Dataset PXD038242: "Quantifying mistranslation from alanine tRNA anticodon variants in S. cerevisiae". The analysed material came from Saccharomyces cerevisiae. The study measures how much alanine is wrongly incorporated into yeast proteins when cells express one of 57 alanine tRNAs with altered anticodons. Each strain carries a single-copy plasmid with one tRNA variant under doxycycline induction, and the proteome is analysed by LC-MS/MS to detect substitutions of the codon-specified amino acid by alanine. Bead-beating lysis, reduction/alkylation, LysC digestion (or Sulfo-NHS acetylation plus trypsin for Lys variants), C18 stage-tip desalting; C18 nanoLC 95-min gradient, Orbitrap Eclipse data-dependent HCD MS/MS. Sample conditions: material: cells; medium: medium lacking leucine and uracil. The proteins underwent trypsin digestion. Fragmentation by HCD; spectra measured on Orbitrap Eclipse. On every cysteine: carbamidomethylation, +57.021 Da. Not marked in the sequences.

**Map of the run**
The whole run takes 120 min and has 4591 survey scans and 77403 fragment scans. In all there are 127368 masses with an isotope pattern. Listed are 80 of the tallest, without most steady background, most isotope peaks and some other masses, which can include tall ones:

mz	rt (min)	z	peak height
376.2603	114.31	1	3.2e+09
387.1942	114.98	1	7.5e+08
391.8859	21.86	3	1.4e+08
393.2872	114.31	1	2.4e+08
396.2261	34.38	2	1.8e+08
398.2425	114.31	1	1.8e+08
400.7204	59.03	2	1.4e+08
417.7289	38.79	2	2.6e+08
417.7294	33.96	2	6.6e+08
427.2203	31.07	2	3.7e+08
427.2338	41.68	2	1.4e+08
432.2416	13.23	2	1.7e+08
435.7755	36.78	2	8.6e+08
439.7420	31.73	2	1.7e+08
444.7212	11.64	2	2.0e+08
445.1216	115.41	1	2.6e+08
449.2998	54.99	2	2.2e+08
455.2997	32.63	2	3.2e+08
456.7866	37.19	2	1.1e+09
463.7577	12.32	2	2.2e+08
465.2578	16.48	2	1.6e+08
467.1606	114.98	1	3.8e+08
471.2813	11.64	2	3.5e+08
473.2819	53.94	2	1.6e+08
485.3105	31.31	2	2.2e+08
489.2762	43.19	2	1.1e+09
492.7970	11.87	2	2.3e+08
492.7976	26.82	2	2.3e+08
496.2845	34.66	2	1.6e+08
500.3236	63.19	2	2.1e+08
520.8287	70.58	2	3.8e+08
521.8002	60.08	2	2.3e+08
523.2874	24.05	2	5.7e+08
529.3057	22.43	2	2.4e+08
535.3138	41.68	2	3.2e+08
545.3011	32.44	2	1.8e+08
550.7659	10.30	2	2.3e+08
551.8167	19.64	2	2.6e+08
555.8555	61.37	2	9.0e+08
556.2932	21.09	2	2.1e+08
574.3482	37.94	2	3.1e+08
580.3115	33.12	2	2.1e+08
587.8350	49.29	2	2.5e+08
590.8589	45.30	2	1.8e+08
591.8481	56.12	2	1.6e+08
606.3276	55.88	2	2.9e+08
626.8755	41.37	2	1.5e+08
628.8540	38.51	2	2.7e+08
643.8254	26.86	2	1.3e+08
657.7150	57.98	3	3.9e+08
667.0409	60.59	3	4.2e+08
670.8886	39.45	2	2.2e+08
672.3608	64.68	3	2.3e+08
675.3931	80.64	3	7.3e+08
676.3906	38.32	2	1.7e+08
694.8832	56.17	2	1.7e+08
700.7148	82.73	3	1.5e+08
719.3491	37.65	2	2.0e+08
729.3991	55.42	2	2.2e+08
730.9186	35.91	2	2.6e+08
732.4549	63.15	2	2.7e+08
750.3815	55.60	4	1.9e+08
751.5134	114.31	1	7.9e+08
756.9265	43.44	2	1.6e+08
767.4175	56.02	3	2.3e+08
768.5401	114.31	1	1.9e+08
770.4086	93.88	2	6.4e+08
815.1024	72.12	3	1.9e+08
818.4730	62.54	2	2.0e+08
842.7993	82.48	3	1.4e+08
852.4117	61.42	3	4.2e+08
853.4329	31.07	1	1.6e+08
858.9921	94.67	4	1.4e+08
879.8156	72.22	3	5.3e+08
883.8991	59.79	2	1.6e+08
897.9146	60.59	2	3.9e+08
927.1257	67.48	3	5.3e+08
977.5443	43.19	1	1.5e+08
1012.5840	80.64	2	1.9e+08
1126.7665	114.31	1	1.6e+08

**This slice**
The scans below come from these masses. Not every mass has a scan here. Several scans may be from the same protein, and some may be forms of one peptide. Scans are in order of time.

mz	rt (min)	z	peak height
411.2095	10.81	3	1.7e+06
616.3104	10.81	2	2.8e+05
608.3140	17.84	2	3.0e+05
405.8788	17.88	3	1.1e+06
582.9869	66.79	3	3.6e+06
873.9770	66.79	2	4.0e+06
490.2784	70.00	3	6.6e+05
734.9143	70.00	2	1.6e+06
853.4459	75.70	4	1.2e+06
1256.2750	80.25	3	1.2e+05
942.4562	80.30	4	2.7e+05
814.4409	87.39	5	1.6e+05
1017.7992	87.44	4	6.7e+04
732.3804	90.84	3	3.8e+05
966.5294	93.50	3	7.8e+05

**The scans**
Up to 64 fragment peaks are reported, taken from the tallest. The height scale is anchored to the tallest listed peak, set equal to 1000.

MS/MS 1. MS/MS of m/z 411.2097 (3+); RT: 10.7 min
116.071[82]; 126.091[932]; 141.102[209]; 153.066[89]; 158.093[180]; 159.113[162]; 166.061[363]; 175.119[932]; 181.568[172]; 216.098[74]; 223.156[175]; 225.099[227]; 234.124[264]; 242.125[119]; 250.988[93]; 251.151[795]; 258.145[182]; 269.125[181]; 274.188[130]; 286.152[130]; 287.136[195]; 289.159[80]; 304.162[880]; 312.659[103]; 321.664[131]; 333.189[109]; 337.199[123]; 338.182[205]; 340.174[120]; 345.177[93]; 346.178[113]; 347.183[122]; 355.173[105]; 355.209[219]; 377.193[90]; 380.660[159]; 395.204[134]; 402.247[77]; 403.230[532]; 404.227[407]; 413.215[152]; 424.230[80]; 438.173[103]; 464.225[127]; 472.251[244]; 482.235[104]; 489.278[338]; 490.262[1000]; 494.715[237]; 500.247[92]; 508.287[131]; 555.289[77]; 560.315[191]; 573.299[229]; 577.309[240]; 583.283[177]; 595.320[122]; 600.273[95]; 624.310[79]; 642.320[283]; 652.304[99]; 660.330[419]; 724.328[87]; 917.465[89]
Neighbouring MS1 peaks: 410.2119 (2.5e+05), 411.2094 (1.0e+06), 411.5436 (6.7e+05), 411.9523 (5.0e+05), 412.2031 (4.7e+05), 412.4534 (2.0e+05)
Best candidate: IHSK(ac)SM(ox)SVER
Assignment confidence: 99%
Protein: 26S proteasome regulatory subunit 7 homolog (RPT1, P33299)
Assigned peaks:
- 175.119: y1
- 304.162: y2
- 403.230: y3
- 490.262: y4
- 724.328: y6
- 251.151: b2
- 338.182: b3
- 508.287: b4
- 595.320: b5
- 158.093: y1-NH3
- 286.152: y2-H2O
- 287.136: y2-NH3
- 472.251: y4-H2O
- 573.299: y5-CH4SO
- 660.330: y6-CH4SO
- 917.465: y8-CH4SO
- 482.235: y8-H2O++
- 577.309: b5-H2O
- 289.159: b5-H2O++
- 223.156: a2
- 225.099: internal-HS
- 258.145: internal-SK(ac)
- 345.177: internal-SK(ac)S
- 377.193: internal-HSK(ac)-H2O
- 395.204: internal-HSK(ac)
- 126.091: imm K(ac)-NH3

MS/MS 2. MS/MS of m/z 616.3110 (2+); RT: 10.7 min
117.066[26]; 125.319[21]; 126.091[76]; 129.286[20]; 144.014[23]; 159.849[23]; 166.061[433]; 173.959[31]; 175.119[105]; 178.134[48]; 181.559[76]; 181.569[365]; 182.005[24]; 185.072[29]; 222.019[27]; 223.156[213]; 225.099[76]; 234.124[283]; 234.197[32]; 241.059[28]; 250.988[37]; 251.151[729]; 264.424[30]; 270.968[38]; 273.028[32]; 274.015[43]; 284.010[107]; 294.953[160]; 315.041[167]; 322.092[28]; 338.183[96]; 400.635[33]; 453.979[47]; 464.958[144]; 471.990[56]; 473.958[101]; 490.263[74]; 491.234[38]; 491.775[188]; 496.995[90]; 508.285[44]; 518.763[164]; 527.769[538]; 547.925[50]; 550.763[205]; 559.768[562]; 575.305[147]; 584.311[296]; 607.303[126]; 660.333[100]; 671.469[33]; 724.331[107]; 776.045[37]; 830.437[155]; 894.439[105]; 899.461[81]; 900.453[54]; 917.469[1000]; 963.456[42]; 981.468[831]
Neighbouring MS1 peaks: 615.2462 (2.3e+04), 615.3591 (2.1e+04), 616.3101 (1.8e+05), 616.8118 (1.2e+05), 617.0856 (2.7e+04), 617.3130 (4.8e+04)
The same neutral mass as scan 1, at another charge and at about the same time. Shared peaks include that scan's b2, b3, b4, y1, y4 and y6.
Best candidate: IHSK(ac)SM(ox)SVER
Assignment confidence: 99%
Protein: 26S proteasome regulatory subunit 7 homolog (RPT1, P33299)
Assigned peaks:
- 175.119: y1
- 490.263: y4
- 724.331: y6
- 894.439: y7
- 981.468: y8
- 491.234: y8++
- 559.768: y9++
- 251.151: b2
- 338.183: b3
- 508.285: b4
- 660.333: y6-CH4SO
- 830.437: y7-CH4SO
- 917.469: y8-CH4SO
- 963.456: y8-H2O
- 527.769: y9-CH4SO++
- 550.763: y9-H2O++
- 223.156: a2
- 584.311: precursor-CH4SO++
- 607.303: precursor-H2O++
- 126.091: imm K(ac)-NH3

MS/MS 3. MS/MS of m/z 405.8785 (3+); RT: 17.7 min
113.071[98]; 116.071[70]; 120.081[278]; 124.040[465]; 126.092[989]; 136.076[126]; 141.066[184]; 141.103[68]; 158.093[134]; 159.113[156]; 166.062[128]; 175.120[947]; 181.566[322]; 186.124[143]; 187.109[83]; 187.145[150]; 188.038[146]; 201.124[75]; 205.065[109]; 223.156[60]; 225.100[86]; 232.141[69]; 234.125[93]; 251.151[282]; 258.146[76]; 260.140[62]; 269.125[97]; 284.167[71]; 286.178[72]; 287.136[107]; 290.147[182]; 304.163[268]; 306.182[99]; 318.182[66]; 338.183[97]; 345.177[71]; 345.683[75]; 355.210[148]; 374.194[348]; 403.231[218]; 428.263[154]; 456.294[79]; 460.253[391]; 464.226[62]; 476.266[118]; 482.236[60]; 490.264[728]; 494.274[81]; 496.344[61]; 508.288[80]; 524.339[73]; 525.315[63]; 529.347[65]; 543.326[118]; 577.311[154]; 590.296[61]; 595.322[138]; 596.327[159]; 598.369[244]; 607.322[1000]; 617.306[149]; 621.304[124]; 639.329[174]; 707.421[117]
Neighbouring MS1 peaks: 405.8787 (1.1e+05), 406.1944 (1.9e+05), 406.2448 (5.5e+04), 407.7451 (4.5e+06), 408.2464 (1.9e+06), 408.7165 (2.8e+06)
Against scan 1, this peptide measures about 15.99 Da lighter. The peaks in common include scan 1's b2, b3, b4, b5, y1, y2, y3 and y4.
Best candidate: IHSK(ac)SMSVER
Assignment confidence: 99%
Protein: 26S proteasome regulatory subunit 7 homolog (RPT1, P33299)
Assigned peaks:
- 175.120: y1
- 304.163: y2
- 403.231: y3
- 490.264: y4
- 621.304: y5
- 251.151: b2
- 338.183: b3
- 508.288: b4
- 595.322: b5
- 158.093: y1-NH3
- 287.136: y2-NH3
- 577.311: b5-H2O
- 223.156: a2
- 345.177: internal-SK(ac)S
- 482.236: internal-HSK(ac)S
- 126.092: imm K(ac)-NH3

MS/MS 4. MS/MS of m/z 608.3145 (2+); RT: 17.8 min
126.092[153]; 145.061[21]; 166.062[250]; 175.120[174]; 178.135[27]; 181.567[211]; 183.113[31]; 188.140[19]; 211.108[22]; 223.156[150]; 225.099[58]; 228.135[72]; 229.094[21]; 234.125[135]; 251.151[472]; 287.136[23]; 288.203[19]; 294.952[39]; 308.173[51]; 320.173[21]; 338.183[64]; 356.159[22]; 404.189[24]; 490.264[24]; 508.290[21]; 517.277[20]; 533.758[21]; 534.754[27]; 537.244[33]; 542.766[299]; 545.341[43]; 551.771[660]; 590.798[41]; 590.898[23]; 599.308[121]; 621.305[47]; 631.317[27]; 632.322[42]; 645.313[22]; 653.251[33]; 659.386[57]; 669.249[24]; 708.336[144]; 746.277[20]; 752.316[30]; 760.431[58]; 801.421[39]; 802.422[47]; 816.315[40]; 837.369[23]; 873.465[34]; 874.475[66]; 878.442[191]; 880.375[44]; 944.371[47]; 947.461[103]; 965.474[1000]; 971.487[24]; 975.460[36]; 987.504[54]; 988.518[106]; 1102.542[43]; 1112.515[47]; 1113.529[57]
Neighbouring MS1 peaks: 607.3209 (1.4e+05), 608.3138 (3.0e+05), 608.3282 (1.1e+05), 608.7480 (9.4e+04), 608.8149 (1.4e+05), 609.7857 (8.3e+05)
Same neutral mass as scan 3, in a different charge state and at about the same time. The peaks in common include scan 3's b2, b3, b4, y1, y4 and y5.
Best candidate: IHSK(ac)SMSVER
Assignment confidence: 99%
Protein: 26S proteasome regulatory subunit 7 homolog (RPT1, P33299)
Assigned peaks:
- 175.120: y1
- 490.264: y4
- 621.305: y5
- 708.336: y6
- 878.442: y7
- 965.474: y8
- 1102.542: y9
- 551.771: y9++
- 251.151: b2
- 338.183: b3
- 508.290: b4
- 287.136: y2-NH3
- 947.461: y8-H2O
- 542.766: y9-H2O++
- 320.173: b3-H2O
- 223.156: a2
- 599.308: precursor-H2O++
- 225.099: internal-HS
- 126.092: imm K(ac)-NH3

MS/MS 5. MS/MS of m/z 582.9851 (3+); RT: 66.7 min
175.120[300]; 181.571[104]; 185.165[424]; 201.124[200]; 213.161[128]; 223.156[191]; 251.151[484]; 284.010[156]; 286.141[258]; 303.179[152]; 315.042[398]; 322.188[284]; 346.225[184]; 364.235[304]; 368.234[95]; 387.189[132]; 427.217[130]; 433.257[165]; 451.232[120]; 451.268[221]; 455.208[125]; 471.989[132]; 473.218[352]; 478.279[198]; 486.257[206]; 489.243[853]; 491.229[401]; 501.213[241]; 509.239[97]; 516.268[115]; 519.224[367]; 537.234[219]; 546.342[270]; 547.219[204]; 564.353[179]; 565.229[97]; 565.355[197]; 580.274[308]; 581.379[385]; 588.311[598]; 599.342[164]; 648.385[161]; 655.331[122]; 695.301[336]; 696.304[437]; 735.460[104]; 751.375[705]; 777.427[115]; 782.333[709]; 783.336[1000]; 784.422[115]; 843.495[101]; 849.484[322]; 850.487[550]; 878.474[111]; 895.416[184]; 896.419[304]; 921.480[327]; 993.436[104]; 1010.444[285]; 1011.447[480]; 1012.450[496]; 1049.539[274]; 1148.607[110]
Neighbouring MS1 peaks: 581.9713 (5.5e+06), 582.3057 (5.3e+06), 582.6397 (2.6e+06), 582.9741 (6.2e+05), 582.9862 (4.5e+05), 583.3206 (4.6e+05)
Best candidate: VIGSELVQK(ac)YVGEGAR
Assignment confidence: 99%
Protein: 26S proteasome regulatory subunit 7 homolog (RPT1, P33299)
Assigned peaks:
- 175.120: y1
- 303.179: y3
- 489.243: y5
- 588.311: y6
- 751.375: y7
- 921.480: y8
- 1049.539: y9
- 1148.607: y10
- 213.161: b2
- 486.257: b5
- 599.342: b6
- 516.268: y9-H2O++
- 185.165: a2
- 286.141: internal-VGE
- 387.189: internal-IGSE

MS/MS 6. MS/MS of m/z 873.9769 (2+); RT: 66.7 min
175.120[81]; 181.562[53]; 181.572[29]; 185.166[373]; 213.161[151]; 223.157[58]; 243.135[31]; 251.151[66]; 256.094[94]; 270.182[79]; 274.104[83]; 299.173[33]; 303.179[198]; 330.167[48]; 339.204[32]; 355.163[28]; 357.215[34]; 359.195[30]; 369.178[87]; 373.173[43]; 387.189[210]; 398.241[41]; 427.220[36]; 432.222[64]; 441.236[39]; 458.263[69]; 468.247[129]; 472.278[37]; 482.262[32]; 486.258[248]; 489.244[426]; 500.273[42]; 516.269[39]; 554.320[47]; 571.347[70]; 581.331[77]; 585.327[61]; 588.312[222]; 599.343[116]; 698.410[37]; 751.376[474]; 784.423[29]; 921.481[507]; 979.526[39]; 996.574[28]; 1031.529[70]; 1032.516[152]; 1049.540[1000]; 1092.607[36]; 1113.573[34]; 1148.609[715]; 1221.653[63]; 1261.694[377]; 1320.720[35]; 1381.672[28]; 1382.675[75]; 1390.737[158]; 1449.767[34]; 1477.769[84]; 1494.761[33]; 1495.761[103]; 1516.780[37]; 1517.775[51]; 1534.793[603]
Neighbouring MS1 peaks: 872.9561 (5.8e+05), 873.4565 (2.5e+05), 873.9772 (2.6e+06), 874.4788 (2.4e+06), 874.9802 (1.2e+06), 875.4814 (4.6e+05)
The same neutral mass as scan 5, in a different charge state and at about the same time. Shared peaks include scan 5's y1, y3, y5, y6, y7, y8, y9 and y10.
Best candidate: VIGSELVQK(ac)YVGEGAR
Assignment confidence: 99%
Protein: 26S proteasome regulatory subunit 7 homolog (RPT1, P33299)
Assigned peaks:
- 175.120: y1
- 303.179: y3
- 432.222: y4
- 489.244: y5
- 588.312: y6
- 751.376: y7
- 921.481: y8
- 1049.540: y9
- 1148.609: y10
- 1261.694: y11
- 1390.737: y12
- 1477.769: y13
- 1534.793: y14
- 213.161: b2
- 270.182: b3
- 357.215: b4
- 486.258: b5
- 599.343: b6
- 698.410: b7
- 996.574: b9
- 1031.529: y9-H2O
- 1032.516: y9-NH3
- 516.269: y9-H2O++
- 1516.780: y14-H2O
- 1517.775: y14-NH3
- 339.204: b4-H2O
- 468.247: b5-H2O
- 581.331: b6-H2O
- 185.166: a2
- 458.263: a5
- 571.347: a6
- 243.135: internal-EL
- 256.094: internal-GSE-H2O
- 274.104: internal-GSE
- 299.173: internal-QK(ac)
- 330.167: internal-SEL
- 387.189: internal-IGSE
- 398.241: internal-VQK(ac)

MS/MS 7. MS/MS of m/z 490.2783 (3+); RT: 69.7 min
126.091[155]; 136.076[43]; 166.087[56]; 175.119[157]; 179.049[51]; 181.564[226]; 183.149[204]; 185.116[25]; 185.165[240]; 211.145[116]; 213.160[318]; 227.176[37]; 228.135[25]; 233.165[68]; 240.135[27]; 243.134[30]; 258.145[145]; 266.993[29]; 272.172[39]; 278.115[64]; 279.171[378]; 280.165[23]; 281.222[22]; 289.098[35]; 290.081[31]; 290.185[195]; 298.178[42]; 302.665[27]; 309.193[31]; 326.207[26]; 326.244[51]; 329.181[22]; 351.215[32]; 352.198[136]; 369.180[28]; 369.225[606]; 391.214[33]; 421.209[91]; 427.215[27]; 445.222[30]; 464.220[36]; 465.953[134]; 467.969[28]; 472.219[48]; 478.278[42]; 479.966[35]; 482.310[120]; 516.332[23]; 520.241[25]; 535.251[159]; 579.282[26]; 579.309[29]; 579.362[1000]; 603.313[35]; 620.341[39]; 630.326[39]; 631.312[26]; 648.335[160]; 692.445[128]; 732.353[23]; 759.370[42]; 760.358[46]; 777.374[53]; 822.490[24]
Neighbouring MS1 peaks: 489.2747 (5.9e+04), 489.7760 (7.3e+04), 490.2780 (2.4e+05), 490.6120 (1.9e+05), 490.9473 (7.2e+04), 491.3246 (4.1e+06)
Best candidate: SK(ac)YNIELPLPPR
Assignment confidence: 90%
Next best: (ac)-SKYNIELPLPPR [10%]
Localization is not certain.
Protein: 26S proteasome regulatory subunit 7 homolog (RPT1, P33299)
Assigned peaks (top candidate):
- 175.119: y1
- 272.172: y2
- 369.225: y3
- 185.116: y3++
- 482.310: y4
- 579.362: y5
- 290.185: y5++
- 692.445: y6
- 258.145: b2
- 421.209: b3
- 535.251: b4
- 648.335: b5
- 777.374: b6
- 351.215: y3-H2O
- 352.198: y3-NH3
- 240.135: b2-H2O
- 630.326: b5-H2O
- 631.312: b5-NH3
- 759.370: b6-H2O
- 760.358: b6-NH3
- 620.341: a5
- 183.149: internal-LP-CO
- 211.145: internal-LP
- 228.135: internal-NI
- 243.134: internal-IE
- 278.115: internal-YN
- 520.241: internal-YNIE
- 126.091: imm K(ac)-NH3
- 136.076: imm Y

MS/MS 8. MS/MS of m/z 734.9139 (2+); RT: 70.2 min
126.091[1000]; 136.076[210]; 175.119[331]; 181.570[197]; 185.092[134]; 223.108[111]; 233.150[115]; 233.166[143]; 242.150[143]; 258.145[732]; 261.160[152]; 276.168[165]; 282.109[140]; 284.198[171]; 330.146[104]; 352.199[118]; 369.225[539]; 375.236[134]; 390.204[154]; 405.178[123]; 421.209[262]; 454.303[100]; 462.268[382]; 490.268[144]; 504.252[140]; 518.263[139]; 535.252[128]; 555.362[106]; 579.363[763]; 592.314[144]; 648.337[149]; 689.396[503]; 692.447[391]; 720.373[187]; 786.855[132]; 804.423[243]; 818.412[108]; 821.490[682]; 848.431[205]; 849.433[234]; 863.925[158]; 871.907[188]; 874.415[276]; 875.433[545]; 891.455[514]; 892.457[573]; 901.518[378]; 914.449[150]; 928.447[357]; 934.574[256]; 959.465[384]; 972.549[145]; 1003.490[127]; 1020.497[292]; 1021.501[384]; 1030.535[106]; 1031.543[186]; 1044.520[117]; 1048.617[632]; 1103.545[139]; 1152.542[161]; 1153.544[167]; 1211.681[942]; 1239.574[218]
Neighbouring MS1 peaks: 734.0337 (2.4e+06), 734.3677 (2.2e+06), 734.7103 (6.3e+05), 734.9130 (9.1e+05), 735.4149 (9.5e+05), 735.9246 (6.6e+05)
Same neutral mass as scan 7, at another charge. The peaks in common include scan 7's b2, b3, b4, b5, y1, y3, y5 and y6.
Best candidate: SK(ac)YNIELPLPPR
Assignment confidence: 98%
Protein: 26S proteasome regulatory subunit 7 homolog (RPT1, P33299)
Assigned peaks:
- 175.119: y1
- 369.225: y3
- 579.363: y5
- 692.447: y6
- 821.490: y7
- 934.574: y8
- 1048.617: y9
- 1211.681: y10
- 258.145: b2
- 421.209: b3
- 535.252: b4
- 648.337: b5
- 352.199: y3-NH3
- 126.091: imm K(ac)-NH3
- 136.076: imm Y

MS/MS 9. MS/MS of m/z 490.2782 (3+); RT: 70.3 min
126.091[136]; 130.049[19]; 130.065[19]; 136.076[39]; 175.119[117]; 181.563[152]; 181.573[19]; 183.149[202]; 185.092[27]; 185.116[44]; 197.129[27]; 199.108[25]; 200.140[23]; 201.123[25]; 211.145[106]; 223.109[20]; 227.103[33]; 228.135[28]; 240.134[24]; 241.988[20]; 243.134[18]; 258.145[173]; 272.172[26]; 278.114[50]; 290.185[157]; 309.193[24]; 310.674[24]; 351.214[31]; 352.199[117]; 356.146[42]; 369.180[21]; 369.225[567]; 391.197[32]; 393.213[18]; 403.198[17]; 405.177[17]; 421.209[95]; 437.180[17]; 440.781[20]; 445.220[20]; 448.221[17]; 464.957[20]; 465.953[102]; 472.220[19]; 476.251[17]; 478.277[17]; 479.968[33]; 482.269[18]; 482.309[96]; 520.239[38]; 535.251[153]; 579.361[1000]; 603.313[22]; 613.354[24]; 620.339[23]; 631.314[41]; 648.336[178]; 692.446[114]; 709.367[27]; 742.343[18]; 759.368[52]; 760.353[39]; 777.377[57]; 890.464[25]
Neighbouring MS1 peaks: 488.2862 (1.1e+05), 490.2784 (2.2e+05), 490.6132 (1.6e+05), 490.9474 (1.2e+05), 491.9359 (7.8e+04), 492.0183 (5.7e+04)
The same precursor as scan 7. Recurring here: scan 7's y1, y2, y3, y3++, y4, y5, y5++ and y6.
Best candidate: SK(ac)YNIELPLPPR
Assignment confidence: 75%
Next best: (ac)-SKYNIELPLPPR [25%]
Localization is not certain.
Protein: 26S proteasome regulatory subunit 7 homolog (RPT1, P33299)
Assigned peaks (top candidate):
- 175.119: y1
- 272.172: y2
- 369.225: y3
- 185.116: y3++
- 482.309: y4
- 579.361: y5
- 290.185: y5++
- 692.446: y6
- 258.145: b2
- 421.209: b3
- 535.251: b4
- 648.336: b5
- 777.377: b6
- 890.464: b7
- 351.214: y3-H2O
- 352.199: y3-NH3
- 240.134: b2-H2O
- 403.198: b3-H2O
- 631.314: b5-NH3
- 759.368: b6-H2O
- 760.353: b6-NH3
- 393.213: a3
- 620.339: a5
- 183.149: internal-LP-CO
- 200.140: internal-NI-CO
- 211.145: internal-LP
- 228.135: internal-NI
- 243.134: internal-IE
- 278.114: internal-YN
- 391.197: internal-YNI
- 448.221: internal-K(ac)YN
- 520.239: internal-YNIE
- 126.091: imm K(ac)-NH3
- 136.076: imm Y

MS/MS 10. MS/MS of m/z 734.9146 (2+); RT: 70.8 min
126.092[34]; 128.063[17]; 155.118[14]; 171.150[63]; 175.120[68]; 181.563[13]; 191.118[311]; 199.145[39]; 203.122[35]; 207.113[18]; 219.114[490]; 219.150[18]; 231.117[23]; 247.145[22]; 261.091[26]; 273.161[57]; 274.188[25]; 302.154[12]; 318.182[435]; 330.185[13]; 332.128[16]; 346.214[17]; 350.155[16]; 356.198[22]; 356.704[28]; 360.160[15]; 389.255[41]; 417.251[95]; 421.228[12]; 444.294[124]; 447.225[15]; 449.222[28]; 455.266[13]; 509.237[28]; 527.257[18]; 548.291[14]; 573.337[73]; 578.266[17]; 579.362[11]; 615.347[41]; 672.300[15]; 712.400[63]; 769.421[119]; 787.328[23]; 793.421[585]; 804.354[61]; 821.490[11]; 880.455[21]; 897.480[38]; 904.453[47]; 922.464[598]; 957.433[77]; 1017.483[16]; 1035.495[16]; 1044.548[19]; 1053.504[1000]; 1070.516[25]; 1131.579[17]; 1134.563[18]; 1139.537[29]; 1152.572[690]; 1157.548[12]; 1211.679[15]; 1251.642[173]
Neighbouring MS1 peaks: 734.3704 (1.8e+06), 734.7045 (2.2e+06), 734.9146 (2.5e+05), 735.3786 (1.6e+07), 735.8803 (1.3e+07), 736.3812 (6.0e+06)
The same precursor as scan 8. The peaks in common include that scan's y1, y5, y7 and y10.
Best candidate: SK(ac)YNIELPLPPR
Assignment confidence: 70%
Next best: (ac)-SKYNIELPLPPR [20%]
Localization is not certain.
Protein: 26S proteasome regulatory subunit 7 homolog (RPT1, P33299)
Assigned peaks (top candidate):
- 175.120: y1
- 579.362: y5
- 821.490: y7
- 1211.679: y10
- 126.092: imm K(ac)-NH3

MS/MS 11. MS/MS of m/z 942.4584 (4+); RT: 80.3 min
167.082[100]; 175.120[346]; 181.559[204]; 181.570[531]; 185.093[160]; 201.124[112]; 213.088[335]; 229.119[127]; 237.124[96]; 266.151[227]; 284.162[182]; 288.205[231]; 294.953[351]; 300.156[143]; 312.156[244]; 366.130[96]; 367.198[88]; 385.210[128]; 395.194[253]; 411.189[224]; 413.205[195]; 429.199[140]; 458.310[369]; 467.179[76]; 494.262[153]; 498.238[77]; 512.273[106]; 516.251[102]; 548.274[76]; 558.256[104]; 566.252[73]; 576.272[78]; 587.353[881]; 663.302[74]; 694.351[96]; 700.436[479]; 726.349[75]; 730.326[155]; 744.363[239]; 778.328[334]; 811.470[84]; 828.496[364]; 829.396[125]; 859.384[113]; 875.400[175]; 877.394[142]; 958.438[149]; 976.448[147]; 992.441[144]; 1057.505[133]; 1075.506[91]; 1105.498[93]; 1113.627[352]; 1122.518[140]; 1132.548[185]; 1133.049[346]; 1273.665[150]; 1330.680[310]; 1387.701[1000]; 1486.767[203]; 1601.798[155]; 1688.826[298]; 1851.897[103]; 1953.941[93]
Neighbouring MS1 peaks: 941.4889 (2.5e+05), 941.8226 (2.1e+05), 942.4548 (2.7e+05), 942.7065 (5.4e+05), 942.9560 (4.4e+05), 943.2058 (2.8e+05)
Best candidate: IDPSVTMMTVEEK(ac)PDVTYSDVGGCK(ac)DQIEK(ac)LR
Assignment confidence: 90%
Protein: 26S proteasome regulatory subunit 7 homolog (RPT1, P33299)
Assigned peaks:
- 175.120: y1
- 288.205: y2
- 458.310: y3
- 587.353: y4
- 700.436: y5
- 828.496: y6
- 1113.627: y8
- 1273.665: y9
- 1330.680: y10
- 1387.701: y11
- 694.351: y11++
- 1486.767: y12
- 1601.798: y13
- 1688.826: y14
- 1851.897: y15
- 1132.548: y19++
- 229.119: b2
- 413.205: b4
- 512.273: b5
- 744.363: b7
- 875.400: b8
- 976.448: b9
- 1075.506: b10
- 811.470: y6-NH3
- 395.194: b4-H2O
- 494.262: b5-H2O
- 726.349: b7-H2O
- 1057.505: b10-H2O
- 201.124: a2
- 385.210: a4
- 167.082: internal-PS-H2O
- 185.093: internal-PS
- 213.088: internal-DP
- 266.151: internal-PSV-H2O
- 284.162: internal-PSV
- 300.156: internal-EK(ac)
- 312.156: internal-PDV
- 366.130: internal-YSD
- 411.189: internal-EEK(ac)-H2O
- 429.199: internal-EEK(ac)
- 467.179: internal-TYSD
- 516.251: internal-PSVTM
- 663.302: internal-PDVTYS
- 1133.049: y19++ M+1

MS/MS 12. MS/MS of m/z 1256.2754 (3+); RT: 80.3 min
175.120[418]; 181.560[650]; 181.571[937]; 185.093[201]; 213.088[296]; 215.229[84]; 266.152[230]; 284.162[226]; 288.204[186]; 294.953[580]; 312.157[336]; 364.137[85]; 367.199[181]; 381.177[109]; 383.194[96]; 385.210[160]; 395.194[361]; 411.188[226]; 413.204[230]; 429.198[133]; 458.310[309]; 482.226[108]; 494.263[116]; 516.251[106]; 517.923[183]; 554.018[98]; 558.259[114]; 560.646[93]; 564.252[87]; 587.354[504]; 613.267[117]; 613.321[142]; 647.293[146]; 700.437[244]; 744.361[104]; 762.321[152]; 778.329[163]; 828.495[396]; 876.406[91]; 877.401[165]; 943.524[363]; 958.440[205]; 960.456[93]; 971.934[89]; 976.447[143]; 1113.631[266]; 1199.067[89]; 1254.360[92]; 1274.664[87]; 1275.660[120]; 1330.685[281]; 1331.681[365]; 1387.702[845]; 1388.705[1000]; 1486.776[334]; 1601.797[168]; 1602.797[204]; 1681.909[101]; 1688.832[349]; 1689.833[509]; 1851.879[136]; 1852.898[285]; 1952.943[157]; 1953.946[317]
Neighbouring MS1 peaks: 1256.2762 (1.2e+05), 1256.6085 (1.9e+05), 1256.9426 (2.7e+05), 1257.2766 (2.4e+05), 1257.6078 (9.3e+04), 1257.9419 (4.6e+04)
Same neutral mass as scan 11, at another charge and at about the same time. Recurring here: scan 11's y5, y6, y8, y10, y11, y12, y13 and y14.
Best candidate: IDPSVTMMTVEEK(ac)PDVTYSDVGGCK(ac)DQIEK(ac)LR
Assignment confidence: 85%
Protein: 26S proteasome regulatory subunit 7 homolog (RPT1, P33299)
Assigned peaks:
- 175.120: y1
- 288.204: y2
- 458.310: y3
- 587.354: y4
- 700.437: y5
- 828.495: y6
- 943.524: y7
- 1113.631: y8
- 1330.685: y10
- 1387.702: y11
- 1486.776: y12
- 1601.797: y13
- 1688.832: y14
- 1952.943: y16
- 413.204: b4
- 613.321: b6
- 744.361: b7
- 976.447: b9
- 395.194: b4-H2O
- 494.263: b5-H2O
- 385.210: a4
- 266.152: internal-PSV-H2O
- 284.162: internal-PSV
- 312.157: internal-PDV
- 364.137: internal-TMM
- 383.194: internal-K(ac)PD
- 411.188: internal-EEK(ac)-H2O
- 429.198: internal-EEK(ac)
- 516.251: internal-PSVTM
- 647.293: internal-PSVTMM
- 1331.681: y10 M+1
- 1388.705: y11 M+1
- 1602.797: y13 M+1
- 1689.833: y14 M+1
- 1953.946: y16 M+1

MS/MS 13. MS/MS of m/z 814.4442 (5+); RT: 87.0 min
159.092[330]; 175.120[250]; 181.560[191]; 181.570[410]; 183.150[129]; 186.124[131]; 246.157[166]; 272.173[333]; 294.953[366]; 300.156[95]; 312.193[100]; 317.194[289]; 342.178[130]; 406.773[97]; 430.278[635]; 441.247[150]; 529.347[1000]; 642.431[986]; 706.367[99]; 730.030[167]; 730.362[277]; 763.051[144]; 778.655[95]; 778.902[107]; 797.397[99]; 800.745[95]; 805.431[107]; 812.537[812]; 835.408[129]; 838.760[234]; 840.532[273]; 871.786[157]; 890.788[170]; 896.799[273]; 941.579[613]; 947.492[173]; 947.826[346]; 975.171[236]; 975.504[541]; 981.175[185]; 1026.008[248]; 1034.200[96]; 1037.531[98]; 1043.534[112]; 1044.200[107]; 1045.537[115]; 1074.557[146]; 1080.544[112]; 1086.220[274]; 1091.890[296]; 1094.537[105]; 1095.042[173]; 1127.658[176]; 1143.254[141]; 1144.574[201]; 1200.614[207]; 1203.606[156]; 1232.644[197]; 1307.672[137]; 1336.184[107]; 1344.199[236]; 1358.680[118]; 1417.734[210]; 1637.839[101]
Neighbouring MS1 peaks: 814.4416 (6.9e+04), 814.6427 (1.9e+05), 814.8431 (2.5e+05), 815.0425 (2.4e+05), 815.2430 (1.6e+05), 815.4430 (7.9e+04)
Best candidate: NVQVHQEPYVFNARPDGVHVINVGK(ac)TWEK(ac)LVLAAR
Assignment confidence: 75%
Protein: Small ribosomal subunit protein uS2B (RPS0B, P46654) (or a close relative), if the peptide is right
Assigned peaks:
- 175.120: y1
- 246.157: y2
- 317.194: y3
- 430.278: y4
- 529.347: y5
- 642.431: y6
- 812.537: y7
- 406.773: y7++
- 941.579: y8
- 1127.658: y9
- 342.178: b3
- 441.247: b4
- 706.367: b6
- 835.408: b7
- 1026.008: b18++
- 1094.537: b19++
- 730.030: b19+++
- 763.051: b20+++
- 1200.614: b21++
- 800.745: b21+++
- 838.760: b22+++
- 871.786: b23+++
- 890.788: b24+++
- 947.492: b25+++
- 981.175: b26+++
- 1086.220: b28+++
- 186.124: a2
- 300.156: internal-EK(ac)
- 159.092: imm W
- 730.362: b19+++ M+1
- 947.826: b25+++ M+1
- 1095.042: b19++ M+1

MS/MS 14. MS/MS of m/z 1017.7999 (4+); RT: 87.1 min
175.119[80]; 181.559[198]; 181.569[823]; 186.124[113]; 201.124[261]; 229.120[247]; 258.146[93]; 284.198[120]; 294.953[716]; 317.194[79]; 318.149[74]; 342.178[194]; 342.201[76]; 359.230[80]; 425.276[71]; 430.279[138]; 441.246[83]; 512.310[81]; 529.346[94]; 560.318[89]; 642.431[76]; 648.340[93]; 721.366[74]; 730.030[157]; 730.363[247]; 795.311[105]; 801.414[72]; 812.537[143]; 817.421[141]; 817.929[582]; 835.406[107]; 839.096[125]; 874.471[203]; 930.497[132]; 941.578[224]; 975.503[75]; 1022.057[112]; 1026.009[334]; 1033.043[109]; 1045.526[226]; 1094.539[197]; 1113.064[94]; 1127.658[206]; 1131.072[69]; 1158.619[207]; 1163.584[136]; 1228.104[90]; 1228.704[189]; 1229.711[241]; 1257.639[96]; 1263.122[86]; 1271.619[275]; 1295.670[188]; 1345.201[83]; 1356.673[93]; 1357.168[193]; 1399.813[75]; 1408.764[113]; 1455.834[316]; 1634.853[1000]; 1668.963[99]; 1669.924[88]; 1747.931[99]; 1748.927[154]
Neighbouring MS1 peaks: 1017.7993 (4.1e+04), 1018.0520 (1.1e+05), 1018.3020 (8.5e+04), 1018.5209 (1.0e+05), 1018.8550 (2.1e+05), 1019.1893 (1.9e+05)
Best candidate: NVQVHQEPYVFNARPDGVHVINVGK(ac)TWEK(ac)LVLAAR
Assignment confidence: 90%
Protein: Small ribosomal subunit protein uS2B (RPS0B, P46654) (or a close relative)
Assigned peaks:
- 175.119: y1
- 317.194: y3
- 430.279: y4
- 529.346: y5
- 642.431: y6
- 812.537: y7
- 941.578: y8
- 1127.658: y9
- 1228.704: y10
- 1455.834: y12
- 342.178: b3
- 441.246: b4
- 835.406: b7
- 1026.009: b18++
- 1094.539: b19++
- 730.030: b19+++
- 1257.639: b22++
- 186.124: a2
- 284.198: internal-VLA
- 512.310: internal-EK(ac)LV
- 730.363: b19+++ M+1
- 1229.711: y10 M+1

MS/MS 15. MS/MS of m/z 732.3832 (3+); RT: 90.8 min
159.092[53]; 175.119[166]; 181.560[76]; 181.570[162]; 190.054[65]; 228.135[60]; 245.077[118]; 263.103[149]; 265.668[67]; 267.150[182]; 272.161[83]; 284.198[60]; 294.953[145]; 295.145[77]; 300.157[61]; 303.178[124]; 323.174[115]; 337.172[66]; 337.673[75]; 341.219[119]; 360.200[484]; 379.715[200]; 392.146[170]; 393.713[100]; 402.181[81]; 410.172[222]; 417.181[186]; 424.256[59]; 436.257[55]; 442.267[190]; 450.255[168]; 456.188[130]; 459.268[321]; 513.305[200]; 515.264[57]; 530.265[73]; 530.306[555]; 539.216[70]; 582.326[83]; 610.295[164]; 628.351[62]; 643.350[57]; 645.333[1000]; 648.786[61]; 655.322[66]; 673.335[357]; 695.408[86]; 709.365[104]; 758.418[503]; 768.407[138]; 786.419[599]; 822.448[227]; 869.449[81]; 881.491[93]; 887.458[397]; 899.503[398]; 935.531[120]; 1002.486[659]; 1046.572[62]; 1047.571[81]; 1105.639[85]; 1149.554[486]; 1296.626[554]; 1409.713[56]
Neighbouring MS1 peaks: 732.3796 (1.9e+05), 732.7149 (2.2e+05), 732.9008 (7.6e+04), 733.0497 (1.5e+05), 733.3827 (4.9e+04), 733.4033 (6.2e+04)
Best candidate: TK(ac)K(ac)ACIIFFDEIDAVGGAR
Assignment confidence: 80%
Next best: (ac)-TKK(ac)ACIIFFDEIDAVGGAR [5%]
Localization is not certain.
Protein: 26S proteasome regulatory subunit 7 homolog (RPT1, P33299)
Assigned peaks (top candidate):
- 175.119: y1
- 303.178: y3
- 360.200: y4
- 459.268: y5
- 530.306: y6
- 645.333: y7
- 323.174: y7++
- 758.418: y8
- 379.715: y8++
- 887.458: y9
- 1002.486: y10
- 1149.554: y11
- 1296.626: y12
- 1409.713: y13
- 272.161: b2
- 442.267: b3
- 513.305: b4
- 673.335: b5
- 337.172: b5++
- 786.419: b6
- 393.713: b6++
- 899.503: b7
- 450.255: b7++
- 1046.572: b8
- 869.449: y9-H2O
- 424.256: b3-H2O
- 655.322: b5-H2O
- 768.407: b6-H2O
- 881.491: b7-H2O
- 228.135: internal-AVG
- 245.077: internal-DE
- 263.103: internal-FD
- 267.150: internal-FF-CO
- 295.145: internal-FF
- 300.157: internal-IDA
- 341.219: internal-K(ac)K(ac)
- 392.146: internal-FDE
- 402.181: internal-K(ac)AC
- 410.172: internal-FFD
- 515.264: internal-K(ac)ACI
- 539.216: internal-FFDE
- 1047.571: b8 M+1

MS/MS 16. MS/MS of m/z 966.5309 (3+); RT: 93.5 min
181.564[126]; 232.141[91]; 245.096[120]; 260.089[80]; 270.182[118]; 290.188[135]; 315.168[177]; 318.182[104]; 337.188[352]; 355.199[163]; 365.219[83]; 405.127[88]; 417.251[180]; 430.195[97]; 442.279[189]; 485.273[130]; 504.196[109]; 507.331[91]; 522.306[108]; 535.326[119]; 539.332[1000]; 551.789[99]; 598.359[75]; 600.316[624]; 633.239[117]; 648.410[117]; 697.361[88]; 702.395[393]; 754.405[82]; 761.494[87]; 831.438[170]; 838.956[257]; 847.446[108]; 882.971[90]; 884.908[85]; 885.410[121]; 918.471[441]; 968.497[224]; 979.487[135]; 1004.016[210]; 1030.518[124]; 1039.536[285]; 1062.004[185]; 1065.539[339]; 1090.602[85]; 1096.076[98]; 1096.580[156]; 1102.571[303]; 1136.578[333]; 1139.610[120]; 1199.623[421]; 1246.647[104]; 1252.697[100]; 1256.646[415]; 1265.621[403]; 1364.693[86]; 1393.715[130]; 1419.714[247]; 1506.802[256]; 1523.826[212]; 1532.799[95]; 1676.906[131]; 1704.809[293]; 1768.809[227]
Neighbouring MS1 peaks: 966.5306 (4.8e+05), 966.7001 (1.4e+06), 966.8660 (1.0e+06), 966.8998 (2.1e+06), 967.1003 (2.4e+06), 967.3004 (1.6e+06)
Best candidate: FATLGIDPPK(ac)GILLYGPPGTGK(ac)TLCAR
Assignment confidence: 40%
Protein: 26S proteasome regulatory subunit 7 homolog (RPT1, P33299), if the peptide is right
Assigned peaks:
- 847.446: y7
- 1102.571: y10
- 551.789: y10++
- 1199.623: y11
- 600.316: y11++
- 1256.646: y12
- 1419.714: y13
- 1532.799: y14
- 1090.602: y20++
- 1139.610: b11
- 1252.697: b12
- 365.219: internal-PPK(ac)
- 535.326: internal-PPK(ac)GI
- 648.410: internal-PPK(ac)GIL

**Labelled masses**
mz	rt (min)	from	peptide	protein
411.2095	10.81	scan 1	IHSK(ac)SM(ox)SVER	RPT1
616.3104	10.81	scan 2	IHSK(ac)SM(ox)SVER	RPT1
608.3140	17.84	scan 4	IHSK(ac)SMSVER	RPT1
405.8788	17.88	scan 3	IHSK(ac)SMSVER	RPT1
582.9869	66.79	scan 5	VIGSELVQK(ac)YVGEGAR	RPT1
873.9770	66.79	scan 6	VIGSELVQK(ac)YVGEGAR	RPT1
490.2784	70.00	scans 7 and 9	SK(ac)YNIELPLPPR (site uncertain)	RPT1
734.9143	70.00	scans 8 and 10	SK(ac)YNIELPLPPR	RPT1
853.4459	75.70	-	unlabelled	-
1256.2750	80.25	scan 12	IDPSVTMMTVEEK(ac)PDVTYSDVGGCK(ac)DQIEK(ac)LR	RPT1
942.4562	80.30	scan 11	IDPSVTMMTVEEK(ac)PDVTYSDVGGCK(ac)DQIEK(ac)LR	RPT1
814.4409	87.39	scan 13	NVQVHQEPYVFNARPDGVHVINVGK(ac)TWEK(ac)LVLAAR (uncertain)	RPS0B (or a close relative), if the peptide is right
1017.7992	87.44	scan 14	NVQVHQEPYVFNARPDGVHVINVGK(ac)TWEK(ac)LVLAAR	RPS0B (or a close relative)
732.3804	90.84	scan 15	TK(ac)K(ac)ACIIFFDEIDAVGGAR (site uncertain)	RPT1
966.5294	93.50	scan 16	FATLGIDPPK(ac)GILLYGPPGTGK(ac)TLCAR (only a guess)	RPT1, if the peptide is right

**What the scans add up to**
- Scans 1, 2, 3, 4, 5, 6, 7, 8, 9, 10, 11, 12 and 15: 5 peptides of 26S proteasome regulatory subunit 7 homolog (RPT1, P33299). These scans cover residues 179-222, 274-289, 300-318 and 391-400 of its 467 residues. Scan 16 may belong here too.